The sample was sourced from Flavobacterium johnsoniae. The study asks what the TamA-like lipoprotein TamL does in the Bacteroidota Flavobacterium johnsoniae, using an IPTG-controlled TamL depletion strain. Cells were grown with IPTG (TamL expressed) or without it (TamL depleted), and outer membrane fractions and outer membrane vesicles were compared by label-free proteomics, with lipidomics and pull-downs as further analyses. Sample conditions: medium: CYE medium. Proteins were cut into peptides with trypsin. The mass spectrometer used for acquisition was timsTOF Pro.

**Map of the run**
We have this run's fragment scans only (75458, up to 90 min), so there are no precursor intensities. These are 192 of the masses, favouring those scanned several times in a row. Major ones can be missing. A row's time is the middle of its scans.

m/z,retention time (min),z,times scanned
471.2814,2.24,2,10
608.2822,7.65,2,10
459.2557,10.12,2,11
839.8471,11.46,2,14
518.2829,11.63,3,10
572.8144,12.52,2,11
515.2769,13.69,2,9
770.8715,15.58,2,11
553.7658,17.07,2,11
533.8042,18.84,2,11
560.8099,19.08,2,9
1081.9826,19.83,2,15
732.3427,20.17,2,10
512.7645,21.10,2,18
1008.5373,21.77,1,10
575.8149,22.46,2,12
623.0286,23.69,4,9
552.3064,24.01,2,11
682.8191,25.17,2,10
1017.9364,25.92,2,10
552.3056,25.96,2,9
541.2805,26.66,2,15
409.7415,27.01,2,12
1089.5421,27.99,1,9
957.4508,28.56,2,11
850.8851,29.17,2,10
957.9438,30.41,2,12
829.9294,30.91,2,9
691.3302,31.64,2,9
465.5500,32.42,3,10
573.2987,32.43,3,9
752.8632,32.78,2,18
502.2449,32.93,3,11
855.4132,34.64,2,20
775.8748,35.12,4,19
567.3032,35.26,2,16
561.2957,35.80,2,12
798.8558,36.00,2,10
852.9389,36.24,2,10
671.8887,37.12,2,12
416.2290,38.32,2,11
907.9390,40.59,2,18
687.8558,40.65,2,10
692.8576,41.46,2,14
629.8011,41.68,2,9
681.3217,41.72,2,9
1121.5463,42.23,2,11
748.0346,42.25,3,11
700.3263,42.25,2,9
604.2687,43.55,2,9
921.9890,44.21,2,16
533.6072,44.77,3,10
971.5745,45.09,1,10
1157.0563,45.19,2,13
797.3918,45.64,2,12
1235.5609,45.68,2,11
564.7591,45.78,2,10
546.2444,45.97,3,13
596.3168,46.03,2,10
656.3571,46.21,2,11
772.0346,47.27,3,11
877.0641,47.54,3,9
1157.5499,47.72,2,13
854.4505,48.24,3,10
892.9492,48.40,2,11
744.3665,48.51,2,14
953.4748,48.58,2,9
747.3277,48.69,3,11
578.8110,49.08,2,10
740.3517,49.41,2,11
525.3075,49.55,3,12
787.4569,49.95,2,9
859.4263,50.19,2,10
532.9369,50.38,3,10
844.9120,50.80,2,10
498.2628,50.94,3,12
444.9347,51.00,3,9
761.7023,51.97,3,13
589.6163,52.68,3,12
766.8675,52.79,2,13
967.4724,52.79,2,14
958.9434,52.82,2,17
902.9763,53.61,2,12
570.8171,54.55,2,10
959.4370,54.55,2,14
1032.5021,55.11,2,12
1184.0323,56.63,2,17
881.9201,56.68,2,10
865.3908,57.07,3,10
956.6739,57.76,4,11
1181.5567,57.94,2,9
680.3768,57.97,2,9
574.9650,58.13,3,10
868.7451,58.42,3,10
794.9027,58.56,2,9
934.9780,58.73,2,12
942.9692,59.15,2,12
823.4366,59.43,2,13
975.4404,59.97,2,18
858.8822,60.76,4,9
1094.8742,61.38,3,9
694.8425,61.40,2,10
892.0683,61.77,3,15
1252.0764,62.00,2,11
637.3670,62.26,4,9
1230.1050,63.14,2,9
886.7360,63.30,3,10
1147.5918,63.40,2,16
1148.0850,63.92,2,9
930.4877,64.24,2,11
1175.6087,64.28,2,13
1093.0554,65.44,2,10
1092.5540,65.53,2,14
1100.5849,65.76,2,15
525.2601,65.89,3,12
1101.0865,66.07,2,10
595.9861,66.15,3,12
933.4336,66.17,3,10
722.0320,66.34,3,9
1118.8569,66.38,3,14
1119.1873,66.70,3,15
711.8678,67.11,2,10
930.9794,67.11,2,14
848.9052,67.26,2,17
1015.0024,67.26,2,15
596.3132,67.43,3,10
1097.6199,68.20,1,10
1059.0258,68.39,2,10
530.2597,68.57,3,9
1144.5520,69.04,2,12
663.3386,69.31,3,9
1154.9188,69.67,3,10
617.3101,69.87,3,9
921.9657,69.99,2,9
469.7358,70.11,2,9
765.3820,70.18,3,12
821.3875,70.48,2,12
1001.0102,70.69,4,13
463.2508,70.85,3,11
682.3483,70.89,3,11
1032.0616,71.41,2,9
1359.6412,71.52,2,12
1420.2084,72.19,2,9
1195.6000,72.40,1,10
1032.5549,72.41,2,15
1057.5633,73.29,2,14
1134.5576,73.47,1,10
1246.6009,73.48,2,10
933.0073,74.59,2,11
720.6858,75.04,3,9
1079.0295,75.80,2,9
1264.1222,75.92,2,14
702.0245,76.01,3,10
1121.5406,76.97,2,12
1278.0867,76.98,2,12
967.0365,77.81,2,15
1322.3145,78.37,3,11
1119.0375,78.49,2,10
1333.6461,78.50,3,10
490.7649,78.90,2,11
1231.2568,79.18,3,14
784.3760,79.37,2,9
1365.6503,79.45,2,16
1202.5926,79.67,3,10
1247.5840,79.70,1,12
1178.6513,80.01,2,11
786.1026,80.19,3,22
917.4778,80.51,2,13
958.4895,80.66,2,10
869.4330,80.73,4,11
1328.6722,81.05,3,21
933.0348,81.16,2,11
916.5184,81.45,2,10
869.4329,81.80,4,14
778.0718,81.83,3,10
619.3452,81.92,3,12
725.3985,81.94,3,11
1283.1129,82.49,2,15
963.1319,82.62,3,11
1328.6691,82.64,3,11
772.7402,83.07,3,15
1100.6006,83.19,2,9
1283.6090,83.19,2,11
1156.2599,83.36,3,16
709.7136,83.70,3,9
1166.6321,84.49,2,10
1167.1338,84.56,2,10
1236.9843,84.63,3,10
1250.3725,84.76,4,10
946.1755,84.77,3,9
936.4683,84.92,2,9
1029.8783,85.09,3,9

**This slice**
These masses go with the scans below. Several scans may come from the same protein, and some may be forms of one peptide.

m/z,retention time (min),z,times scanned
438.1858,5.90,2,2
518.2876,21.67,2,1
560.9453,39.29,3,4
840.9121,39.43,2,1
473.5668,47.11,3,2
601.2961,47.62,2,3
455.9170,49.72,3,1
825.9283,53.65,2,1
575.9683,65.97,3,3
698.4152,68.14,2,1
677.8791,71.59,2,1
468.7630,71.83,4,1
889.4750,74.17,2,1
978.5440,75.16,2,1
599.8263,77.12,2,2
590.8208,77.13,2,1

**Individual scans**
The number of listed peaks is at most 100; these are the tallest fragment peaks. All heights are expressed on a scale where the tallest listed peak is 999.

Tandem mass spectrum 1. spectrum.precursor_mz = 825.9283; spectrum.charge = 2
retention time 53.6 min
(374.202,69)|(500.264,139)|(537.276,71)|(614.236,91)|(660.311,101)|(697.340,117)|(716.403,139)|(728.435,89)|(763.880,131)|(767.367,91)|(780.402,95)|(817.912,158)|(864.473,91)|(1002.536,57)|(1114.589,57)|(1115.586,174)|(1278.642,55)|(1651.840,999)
Best candidate: unidentified

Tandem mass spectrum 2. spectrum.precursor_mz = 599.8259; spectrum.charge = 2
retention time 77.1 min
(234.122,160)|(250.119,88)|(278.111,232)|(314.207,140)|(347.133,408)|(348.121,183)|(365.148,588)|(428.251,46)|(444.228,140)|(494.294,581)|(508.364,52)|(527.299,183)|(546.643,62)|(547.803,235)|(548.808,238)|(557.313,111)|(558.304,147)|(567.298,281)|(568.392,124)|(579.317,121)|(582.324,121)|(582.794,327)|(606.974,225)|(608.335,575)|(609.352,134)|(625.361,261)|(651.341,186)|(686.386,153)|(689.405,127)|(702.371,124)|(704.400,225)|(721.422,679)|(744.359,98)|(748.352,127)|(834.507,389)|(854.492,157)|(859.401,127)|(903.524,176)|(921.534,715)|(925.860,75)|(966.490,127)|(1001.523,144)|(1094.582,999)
Best candidate: NYSLLNFLSK, high
From: Vitamin K epoxide reductase domain-containing protein (Fjoh_1294, A5FKE9)
Labelled peaks: 250.119 [a2], 278.111 [b2], 314.207 [internal-SLL], 347.133 [b3-H2O], 348.121 [b3-NH3], 365.148 [b3], 428.251 [internal-SLLN], 494.294 [y4], 608.335 [y5], 704.400 [y6-NH3], 721.422 [y6], 834.507 [y7], 903.524 [y8-H2O], 921.534 [y8]

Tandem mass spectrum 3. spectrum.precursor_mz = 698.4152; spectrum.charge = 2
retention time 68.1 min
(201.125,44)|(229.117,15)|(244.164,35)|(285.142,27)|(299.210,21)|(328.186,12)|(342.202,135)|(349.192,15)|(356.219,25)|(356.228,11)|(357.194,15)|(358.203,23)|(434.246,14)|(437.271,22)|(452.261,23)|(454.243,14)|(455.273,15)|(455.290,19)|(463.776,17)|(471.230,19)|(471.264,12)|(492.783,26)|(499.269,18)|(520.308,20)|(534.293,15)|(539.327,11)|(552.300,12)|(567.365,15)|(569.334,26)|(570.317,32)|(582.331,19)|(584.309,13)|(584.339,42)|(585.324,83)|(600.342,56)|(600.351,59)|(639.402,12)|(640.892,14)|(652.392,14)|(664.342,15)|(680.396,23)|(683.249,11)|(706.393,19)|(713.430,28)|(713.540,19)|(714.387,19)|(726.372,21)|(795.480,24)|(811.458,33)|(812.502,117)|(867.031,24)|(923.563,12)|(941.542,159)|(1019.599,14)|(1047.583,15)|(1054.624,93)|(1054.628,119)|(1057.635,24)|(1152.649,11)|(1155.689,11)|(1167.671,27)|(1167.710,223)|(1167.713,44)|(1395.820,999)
Best candidate: DILLEVLNKNPK, high
From: Small conductance mechanosensitive channel (SAMN05444388_101239, A0A1M5G3S5)
Labelled peaks: 201.125 [a2], 229.117 [b2], 244.164 [y2], 342.202 [b3], 356.219 [internal-LLE], 356.228 [internal-LNK], 358.203 [y3], 437.271 [b4-H2O], 454.243 [internal-NKNP], 455.290 [b4], 584.339 [b5], 600.342 [y5], 640.892 [y11++], 713.430 [y6], 795.480 [y7-NH3], 812.502 [y7], 941.542 [y8], 1054.624 [y9], 1152.649 [b10], 1167.710 [y10], 1395.820 [precursor]

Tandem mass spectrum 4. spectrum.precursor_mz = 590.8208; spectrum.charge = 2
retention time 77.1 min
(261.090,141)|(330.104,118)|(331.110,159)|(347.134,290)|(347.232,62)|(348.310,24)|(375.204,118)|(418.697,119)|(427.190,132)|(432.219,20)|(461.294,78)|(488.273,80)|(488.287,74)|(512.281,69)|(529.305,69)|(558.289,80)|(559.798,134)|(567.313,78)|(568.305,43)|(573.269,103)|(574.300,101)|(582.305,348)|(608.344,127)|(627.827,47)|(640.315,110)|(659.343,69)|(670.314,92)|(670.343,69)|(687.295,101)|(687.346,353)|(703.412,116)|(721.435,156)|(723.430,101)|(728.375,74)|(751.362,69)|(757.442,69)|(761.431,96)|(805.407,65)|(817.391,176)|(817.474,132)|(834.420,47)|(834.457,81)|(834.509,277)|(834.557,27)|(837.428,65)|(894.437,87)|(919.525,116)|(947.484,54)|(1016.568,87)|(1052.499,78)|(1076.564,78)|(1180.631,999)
Compared with scan 2, the neutral mass is about 18.01 Da lighter. Recurring here: that scan's y5, y6 and y7. Moved by the same mass: scan 2's b3 to 347.134.
Best candidate: NYS(-18.01)LLNFLSK, fairly high
From: Vitamin K epoxide reductase domain-containing protein (Fjoh_1294, A5FKE9)
Labelled peaks: 261.090 [b2-NH3], 330.104 [b3-NH3], 347.134 [b3], 347.232 [y3], 375.204 [internal-LNF], 488.287 [internal-LLNF], 582.305 [precursor-NH3++], 608.344 [y5], 670.314 [b6-NH3], 687.346 [b6], 703.412 [y6-H2O], 721.435 [y6], 817.391 [b7-NH3], 817.474 [y7-NH3], 834.420 [b7], 834.509 [y7], 947.484 [b8]

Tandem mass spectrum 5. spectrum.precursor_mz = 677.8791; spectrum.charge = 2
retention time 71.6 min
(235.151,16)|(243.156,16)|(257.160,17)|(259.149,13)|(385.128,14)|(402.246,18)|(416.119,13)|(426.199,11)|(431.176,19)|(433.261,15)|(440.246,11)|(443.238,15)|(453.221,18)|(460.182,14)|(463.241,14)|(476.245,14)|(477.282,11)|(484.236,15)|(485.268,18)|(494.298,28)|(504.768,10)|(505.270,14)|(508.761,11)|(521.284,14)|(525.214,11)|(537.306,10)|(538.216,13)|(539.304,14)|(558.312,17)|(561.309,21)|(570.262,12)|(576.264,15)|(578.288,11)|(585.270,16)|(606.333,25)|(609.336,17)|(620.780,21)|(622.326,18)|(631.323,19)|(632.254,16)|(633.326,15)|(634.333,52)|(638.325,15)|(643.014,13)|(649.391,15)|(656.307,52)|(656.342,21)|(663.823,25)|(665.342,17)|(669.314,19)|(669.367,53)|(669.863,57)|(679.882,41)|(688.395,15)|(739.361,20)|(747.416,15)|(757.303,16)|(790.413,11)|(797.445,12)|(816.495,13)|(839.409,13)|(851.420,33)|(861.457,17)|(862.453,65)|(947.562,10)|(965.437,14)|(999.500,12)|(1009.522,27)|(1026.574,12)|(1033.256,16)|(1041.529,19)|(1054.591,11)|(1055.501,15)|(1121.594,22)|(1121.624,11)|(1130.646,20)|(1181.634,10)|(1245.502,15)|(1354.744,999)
Best candidate: RNYSLLNFLSK, fairly high
From: Vitamin K epoxide reductase domain-containing protein (Fjoh_1294, A5FKE9)
Labelled peaks: 243.156 [a2], 494.298 [y4], 504.768 [b8++], 561.309 [b9++], 606.333 [a5], 634.333 [b5], 669.367 [precursor-NH3++], 669.863 [precursor-NH3++ isotope], 747.416 [b6], 816.495 [y7-H2O], 861.457 [b7], 1121.624 [b9], 1181.634 [y10-NH3], 1354.744 [precursor]

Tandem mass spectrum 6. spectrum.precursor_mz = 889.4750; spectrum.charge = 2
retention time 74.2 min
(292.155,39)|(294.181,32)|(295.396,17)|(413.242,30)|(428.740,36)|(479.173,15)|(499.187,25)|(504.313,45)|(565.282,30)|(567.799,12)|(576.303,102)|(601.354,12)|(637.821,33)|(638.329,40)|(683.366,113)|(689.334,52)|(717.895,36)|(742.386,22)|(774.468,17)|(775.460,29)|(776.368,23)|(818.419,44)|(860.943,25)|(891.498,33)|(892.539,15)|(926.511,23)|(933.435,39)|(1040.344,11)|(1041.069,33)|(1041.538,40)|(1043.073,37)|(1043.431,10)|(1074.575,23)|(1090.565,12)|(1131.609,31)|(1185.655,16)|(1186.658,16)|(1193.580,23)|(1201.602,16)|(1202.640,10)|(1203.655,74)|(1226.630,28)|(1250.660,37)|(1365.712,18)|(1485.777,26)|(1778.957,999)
Best candidate: ADLLYAEIDRNPLFK, high
From: Phosphoserine aminotransferase (serC, A5FH28)
Labelled peaks: 294.181 [y2], 413.242 [b4], 504.313 [y4], 576.303 [b5], 637.821 [b11++], 683.366 [y11++], 774.468 [y6], 776.368 [b7], 1131.609 [y9], 1202.640 [y10], 1365.712 [y11]

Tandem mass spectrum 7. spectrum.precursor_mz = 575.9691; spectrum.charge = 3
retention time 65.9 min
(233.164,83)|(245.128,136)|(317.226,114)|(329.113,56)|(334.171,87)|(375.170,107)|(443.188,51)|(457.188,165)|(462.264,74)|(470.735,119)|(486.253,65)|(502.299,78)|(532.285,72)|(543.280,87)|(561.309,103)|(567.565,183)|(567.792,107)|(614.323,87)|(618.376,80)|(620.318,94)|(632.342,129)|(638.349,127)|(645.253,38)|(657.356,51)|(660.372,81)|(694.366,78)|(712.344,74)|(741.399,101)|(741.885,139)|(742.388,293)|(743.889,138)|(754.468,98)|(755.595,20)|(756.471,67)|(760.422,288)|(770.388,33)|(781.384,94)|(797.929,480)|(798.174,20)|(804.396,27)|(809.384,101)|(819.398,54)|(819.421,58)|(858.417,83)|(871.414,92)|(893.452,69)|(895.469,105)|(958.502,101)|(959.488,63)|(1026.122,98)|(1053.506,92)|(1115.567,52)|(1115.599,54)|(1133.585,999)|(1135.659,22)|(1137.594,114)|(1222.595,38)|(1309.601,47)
Best candidate: MLGYKPEFSLQDGLK, fairly high
From: NAD-dependent epimerase/dehydratase (Fjoh_0359, A5FN21)
Labelled peaks: 245.128 [b2], 532.285 [y14+++], 543.280 [y5-NH3], 760.422 [y7], 781.384 [b14-H2O++], 797.929 [y14++], 819.398 [b7], 1053.506 [b9], 1115.567 [y10-H2O], 1133.585 [y10]

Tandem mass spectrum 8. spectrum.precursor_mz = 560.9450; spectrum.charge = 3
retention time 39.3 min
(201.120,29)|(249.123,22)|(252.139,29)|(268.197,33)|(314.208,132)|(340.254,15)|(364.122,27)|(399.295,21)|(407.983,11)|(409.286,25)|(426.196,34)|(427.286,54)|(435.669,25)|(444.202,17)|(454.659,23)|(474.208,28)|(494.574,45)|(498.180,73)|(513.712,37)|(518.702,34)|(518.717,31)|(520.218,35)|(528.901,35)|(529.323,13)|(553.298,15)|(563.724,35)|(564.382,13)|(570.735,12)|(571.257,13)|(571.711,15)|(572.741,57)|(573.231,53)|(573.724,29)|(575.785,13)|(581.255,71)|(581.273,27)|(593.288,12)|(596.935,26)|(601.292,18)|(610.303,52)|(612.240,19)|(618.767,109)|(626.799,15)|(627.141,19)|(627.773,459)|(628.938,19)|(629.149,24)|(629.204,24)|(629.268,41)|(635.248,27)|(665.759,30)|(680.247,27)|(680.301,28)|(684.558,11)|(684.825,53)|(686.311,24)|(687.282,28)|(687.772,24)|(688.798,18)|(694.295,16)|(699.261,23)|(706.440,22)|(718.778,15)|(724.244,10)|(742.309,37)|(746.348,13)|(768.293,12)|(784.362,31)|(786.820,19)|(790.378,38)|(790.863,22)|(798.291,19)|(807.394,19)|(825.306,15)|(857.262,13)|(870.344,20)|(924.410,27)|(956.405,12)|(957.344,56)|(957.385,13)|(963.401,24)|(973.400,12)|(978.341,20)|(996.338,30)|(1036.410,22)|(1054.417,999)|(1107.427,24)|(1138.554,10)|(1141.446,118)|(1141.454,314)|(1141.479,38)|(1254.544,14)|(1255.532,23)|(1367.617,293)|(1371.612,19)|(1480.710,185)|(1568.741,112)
Best candidate: LSIIISPSC(+57.02)EHC(+57.02)HK, high
From: Vitamin K epoxide reductase domain-containing protein (Fjoh_1294, A5FKE9)
Labelled peaks: 201.120 [b2], 314.208 [b3], 399.295 [a4], 409.286 [b4-H2O], 427.286 [b4], 435.669 [y6++], 444.202 [y3], 518.702 [y8-H2O++], 581.255 [y4], 610.303 [b11-H2O++], 618.767 [y10-H2O++], 627.773 [y10++], 706.440 [b7-H2O], 784.362 [y13++], 870.344 [y6], 957.385 [y7], 1036.410 [y8-H2O], 1054.417 [y8], 1141.454 [y9], 1254.544 [y10], 1367.617 [y11], 1480.710 [y12]

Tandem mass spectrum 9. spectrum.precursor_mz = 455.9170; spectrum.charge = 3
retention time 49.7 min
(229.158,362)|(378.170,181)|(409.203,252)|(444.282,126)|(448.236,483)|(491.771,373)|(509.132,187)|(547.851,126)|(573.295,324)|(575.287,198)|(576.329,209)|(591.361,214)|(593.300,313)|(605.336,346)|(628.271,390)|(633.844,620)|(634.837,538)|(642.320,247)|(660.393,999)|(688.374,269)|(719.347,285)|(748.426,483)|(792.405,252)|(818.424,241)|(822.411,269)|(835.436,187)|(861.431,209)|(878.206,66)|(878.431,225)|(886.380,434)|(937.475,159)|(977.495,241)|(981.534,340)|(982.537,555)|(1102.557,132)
Best candidate: VGDIPHSLASIEK, fairly high
From: NAD-dependent epimerase/dehydratase (Fjoh_0359, A5FN21)
Labelled peaks: 605.336 [y11++], 633.844 [y12++], 660.393 [y6], 977.495 [b10], 981.534 [y9]

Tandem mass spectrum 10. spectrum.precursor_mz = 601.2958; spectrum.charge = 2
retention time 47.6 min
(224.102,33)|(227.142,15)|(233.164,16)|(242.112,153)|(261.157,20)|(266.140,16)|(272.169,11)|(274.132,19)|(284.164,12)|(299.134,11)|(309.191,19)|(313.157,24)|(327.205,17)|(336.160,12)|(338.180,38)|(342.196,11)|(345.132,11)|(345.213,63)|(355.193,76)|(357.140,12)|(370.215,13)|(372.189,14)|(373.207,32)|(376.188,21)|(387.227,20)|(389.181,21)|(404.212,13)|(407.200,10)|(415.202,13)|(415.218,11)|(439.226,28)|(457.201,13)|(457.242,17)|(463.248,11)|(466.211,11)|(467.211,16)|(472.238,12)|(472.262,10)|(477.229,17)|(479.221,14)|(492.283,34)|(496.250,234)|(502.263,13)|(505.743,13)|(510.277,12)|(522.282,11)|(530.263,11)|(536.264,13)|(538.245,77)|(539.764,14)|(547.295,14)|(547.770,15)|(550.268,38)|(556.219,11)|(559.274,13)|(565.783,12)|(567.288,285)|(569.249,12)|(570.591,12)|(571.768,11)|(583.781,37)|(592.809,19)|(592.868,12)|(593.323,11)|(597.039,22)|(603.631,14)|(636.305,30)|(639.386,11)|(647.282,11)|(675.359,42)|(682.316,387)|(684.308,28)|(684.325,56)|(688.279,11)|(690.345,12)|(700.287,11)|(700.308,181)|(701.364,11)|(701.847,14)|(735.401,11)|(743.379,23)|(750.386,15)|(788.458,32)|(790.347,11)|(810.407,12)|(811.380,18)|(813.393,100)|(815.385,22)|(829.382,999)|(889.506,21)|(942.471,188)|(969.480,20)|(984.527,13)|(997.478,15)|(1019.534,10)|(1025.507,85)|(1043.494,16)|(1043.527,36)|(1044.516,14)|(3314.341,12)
Best candidate: unassigned

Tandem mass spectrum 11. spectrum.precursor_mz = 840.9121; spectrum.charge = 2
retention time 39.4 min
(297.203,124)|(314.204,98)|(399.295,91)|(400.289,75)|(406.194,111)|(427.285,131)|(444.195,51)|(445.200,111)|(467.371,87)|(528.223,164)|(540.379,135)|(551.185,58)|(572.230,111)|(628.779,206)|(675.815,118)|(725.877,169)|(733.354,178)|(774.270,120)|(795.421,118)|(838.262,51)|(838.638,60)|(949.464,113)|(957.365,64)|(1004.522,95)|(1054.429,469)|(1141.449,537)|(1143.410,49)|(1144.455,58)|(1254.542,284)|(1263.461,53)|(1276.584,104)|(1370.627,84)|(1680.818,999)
The same neutral mass as scan 8, at another charge and at about the same time. The peaks in common include that scan's b3, b4, y3, y7, y8, y9 and y10.
Best candidate: LSIIISPSC(+57.02)EHC(+57.02)HK, fairly high
From: Vitamin K epoxide reductase domain-containing protein (Fjoh_1294, A5FKE9)
Labelled peaks: 314.204 [b3], 399.295 [a4], 427.285 [b4], 444.195 [y3], 540.379 [b5], 957.365 [y7], 1054.429 [y8], 1141.449 [y9], 1254.542 [y10], 1680.818 [precursor]

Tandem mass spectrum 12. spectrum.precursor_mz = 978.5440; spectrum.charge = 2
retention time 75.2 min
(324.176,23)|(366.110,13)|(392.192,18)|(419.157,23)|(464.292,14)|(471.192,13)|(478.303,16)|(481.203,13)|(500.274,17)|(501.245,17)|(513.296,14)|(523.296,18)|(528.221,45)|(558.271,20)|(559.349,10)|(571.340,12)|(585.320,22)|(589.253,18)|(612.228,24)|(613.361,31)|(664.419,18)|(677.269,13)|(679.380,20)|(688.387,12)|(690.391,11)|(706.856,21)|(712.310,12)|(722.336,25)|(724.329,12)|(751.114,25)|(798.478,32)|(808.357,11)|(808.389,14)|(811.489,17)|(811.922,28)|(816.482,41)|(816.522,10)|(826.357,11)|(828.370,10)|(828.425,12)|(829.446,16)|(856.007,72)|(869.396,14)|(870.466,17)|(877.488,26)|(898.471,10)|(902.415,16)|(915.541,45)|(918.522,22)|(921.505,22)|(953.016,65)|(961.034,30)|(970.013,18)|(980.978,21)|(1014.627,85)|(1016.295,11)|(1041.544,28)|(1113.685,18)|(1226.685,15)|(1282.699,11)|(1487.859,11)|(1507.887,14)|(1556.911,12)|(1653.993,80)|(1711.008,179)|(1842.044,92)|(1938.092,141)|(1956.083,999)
Best candidate: NMGPAGTTLVVVKEEILGK, high
From: Phosphoserine aminotransferase (serC, A5FH28)
Labelled peaks: 500.274 [internal-KEEI], 528.221 [b6], 559.349 [y5], 664.419 [y12++], 688.387 [y6], 712.310 [b8-H2O], 798.478 [y7-H2O], 811.922 [b16-NH3++], 816.482 [y7], 856.007 [y17++], 915.541 [y8], 970.013 [precursor-NH3++], 1014.627 [y9], 1041.544 [b11], 1113.685 [y10], 1556.911 [y15], 1653.993 [y16], 1711.008 [y17], 1842.044 [y18], 1956.083 [precursor]

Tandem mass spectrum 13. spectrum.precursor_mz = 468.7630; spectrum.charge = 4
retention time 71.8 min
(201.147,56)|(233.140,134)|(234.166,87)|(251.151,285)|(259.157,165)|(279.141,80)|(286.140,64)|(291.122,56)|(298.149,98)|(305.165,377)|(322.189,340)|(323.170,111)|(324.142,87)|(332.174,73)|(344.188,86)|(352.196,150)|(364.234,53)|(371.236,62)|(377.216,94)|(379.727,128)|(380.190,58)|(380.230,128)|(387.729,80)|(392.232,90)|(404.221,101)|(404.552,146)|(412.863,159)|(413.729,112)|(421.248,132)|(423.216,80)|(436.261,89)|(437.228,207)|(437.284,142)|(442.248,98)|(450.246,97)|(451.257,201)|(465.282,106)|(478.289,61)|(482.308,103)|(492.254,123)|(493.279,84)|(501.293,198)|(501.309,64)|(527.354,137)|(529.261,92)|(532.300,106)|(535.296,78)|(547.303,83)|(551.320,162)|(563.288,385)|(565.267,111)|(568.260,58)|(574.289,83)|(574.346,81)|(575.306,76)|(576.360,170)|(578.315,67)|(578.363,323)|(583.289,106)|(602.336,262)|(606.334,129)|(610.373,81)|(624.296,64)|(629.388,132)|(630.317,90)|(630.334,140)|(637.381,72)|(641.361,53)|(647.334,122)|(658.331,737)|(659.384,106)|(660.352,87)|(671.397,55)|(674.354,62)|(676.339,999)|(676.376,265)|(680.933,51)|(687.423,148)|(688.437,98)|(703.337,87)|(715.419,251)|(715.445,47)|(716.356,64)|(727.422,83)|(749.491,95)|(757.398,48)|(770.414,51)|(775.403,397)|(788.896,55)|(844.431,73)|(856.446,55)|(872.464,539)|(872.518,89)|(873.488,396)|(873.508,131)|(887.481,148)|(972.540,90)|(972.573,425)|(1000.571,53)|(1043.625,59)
Best candidate: none found

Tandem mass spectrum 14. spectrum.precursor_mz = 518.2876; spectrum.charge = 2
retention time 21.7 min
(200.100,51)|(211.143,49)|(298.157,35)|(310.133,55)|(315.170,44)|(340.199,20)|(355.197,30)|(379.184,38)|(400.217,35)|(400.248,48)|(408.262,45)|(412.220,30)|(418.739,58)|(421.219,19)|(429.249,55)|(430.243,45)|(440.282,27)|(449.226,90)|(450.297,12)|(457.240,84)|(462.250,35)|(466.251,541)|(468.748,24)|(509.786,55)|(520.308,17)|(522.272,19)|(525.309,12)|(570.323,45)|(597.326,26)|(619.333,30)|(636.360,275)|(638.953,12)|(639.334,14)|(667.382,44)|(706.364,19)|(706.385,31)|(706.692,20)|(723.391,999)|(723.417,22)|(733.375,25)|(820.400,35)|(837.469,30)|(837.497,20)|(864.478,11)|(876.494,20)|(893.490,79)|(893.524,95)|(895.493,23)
Best candidate: AAGISGLPGHR, high
From: Phosphoserine aminotransferase (serC, A5FH28)
Labelled peaks: 200.100 [b3], 211.143 [internal-LP], 355.197 [internal-SGLP], 400.217 [b5], 418.739 [y8++], 449.226 [y4-NH3], 457.240 [b6], 466.251 [y4], 570.323 [b7], 619.333 [y6-NH3], 636.360 [y6], 667.382 [b8], 706.364 [y7-NH3], 706.385 [b9-H2O], 723.391 [y7], 893.490 [y9]

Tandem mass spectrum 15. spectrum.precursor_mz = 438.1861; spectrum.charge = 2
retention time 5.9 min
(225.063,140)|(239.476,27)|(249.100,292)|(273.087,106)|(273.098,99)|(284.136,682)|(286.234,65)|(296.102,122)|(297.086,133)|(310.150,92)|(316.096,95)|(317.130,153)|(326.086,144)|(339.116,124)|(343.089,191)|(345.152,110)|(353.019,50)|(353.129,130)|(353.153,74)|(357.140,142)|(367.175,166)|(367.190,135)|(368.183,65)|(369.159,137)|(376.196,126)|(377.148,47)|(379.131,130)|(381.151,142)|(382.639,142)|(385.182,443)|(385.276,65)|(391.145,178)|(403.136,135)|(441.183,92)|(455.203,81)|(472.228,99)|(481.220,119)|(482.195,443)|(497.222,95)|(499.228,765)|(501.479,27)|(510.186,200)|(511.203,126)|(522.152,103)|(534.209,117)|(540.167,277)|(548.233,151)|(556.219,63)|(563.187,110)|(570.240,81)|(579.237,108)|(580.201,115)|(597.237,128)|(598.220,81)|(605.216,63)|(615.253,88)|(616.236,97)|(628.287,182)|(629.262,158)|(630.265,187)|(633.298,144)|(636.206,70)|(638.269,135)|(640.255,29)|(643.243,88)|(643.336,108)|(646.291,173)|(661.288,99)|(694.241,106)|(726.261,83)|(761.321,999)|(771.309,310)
Best candidate: NDFNTHQ, high
From: Vitamin K epoxide reductase domain-containing protein (Fjoh_1294, A5FKE9)
Labelled peaks: 284.136 [y2], 367.175 [y3-H2O], 377.148 [b3], 385.182 [y3], 481.220 [y4-H2O], 482.195 [y4-NH3], 499.228 [y4], 628.287 [y5-H2O], 629.262 [y5-NH3], 646.291 [y5], 761.321 [y6]

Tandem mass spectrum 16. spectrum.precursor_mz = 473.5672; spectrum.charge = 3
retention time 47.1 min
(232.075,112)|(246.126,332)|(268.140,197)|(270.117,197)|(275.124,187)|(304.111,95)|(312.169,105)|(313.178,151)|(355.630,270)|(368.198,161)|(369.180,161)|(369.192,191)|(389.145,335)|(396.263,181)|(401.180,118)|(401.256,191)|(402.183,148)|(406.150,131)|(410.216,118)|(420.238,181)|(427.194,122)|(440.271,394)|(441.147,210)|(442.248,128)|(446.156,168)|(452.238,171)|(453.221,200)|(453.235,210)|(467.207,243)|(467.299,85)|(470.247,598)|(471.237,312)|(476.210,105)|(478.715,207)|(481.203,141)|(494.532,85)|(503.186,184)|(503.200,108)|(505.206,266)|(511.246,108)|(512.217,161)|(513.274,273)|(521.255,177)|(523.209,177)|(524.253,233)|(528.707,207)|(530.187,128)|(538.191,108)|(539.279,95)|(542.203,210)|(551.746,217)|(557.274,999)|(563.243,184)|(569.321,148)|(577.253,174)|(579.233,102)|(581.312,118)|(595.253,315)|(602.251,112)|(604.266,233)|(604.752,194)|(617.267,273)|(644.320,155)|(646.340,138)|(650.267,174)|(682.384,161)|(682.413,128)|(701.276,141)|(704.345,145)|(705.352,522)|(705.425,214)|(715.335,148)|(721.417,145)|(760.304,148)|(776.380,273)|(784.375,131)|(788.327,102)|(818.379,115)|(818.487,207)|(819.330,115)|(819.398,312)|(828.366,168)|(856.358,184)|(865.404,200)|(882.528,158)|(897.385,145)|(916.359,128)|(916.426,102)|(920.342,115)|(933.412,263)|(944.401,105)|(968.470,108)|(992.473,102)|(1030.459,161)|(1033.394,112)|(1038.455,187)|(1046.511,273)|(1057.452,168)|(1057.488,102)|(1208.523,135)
Best candidate: VIC(+57.02)LDNFSTGHR, high
From: NAD-dependent epimerase/dehydratase (Fjoh_0359, A5FN21)
Labelled peaks: 312.169 [y2], 369.192 [y3], 389.145 [internal-C(+57.02)LD], 401.180 [y7-NH3++], 452.238 [y4-H2O], 453.221 [y4-NH3], 467.207 [y8++], 470.247 [y4], 503.186 [internal-C(+57.02)LDN], 539.279 [y5-H2O], 557.274 [y5], 595.253 [y10-NH3++], 704.345 [y6], 715.335 [b6], 818.379 [y7], 933.412 [y8], 1046.511 [y9]

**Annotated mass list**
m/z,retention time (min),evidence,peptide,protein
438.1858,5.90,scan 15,NDFNTHQ,Vitamin K epoxide reductase domain-containing protein (A5FKE9)
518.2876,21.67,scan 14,AAGISGLPGHR,serC
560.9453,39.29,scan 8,LSIIISPSC(+57.02)EHC(+57.02)HK,Vitamin K epoxide reductase domain-containing protein (A5FKE9)
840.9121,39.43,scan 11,LSIIISPSC(+57.02)EHC(+57.02)HK,Vitamin K epoxide reductase domain-containing protein (A5FKE9)
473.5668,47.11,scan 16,VIC(+57.02)LDNFSTGHR,NAD-dependent epimerase/dehydratase (A5FN21)
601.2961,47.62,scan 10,no label,-
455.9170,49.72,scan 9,VGDIPHSLASIEK,NAD-dependent epimerase/dehydratase (A5FN21)
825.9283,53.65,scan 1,no label,-
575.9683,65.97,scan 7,MLGYKPEFSLQDGLK,NAD-dependent epimerase/dehydratase (A5FN21)
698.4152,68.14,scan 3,DILLEVLNKNPK,Small conductance mechanosensitive channel (A0A1M5G3S5)
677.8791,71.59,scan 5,RNYSLLNFLSK,Vitamin K epoxide reductase domain-containing protein (A5FKE9)
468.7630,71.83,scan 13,no label,-
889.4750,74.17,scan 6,ADLLYAEIDRNPLFK,serC
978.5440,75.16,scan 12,NMGPAGTTLVVVKEEILGK,serC
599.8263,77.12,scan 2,NYSLLNFLSK,Vitamin K epoxide reductase domain-containing protein (A5FKE9)
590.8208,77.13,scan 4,NYS(-18.01)LLNFLSK,Vitamin K epoxide reductase domain-containing protein (A5FKE9)

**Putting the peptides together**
- Scans 2, 4, 5, 8, 11 and 15: 4 peptides of Vitamin K epoxide reductase domain-containing protein (Fjoh_1294, A5FKE9). These scans cover residues 333-343, 368-381 and 476-482 of its 482 residues.
- Scans 6, 12 and 14: 3 peptides of Phosphoserine aminotransferase (serC, A5FH28). These scans cover residues 194-212, 268-282 and 314-324 of its 356 residues.
- Scans 7, 9 and 16: 3 peptides of NAD-dependent epimerase/dehydratase (Fjoh_0359, A5FN21). These scans cover residues 33-44, 286-298 and 302-316 of its 327 residues.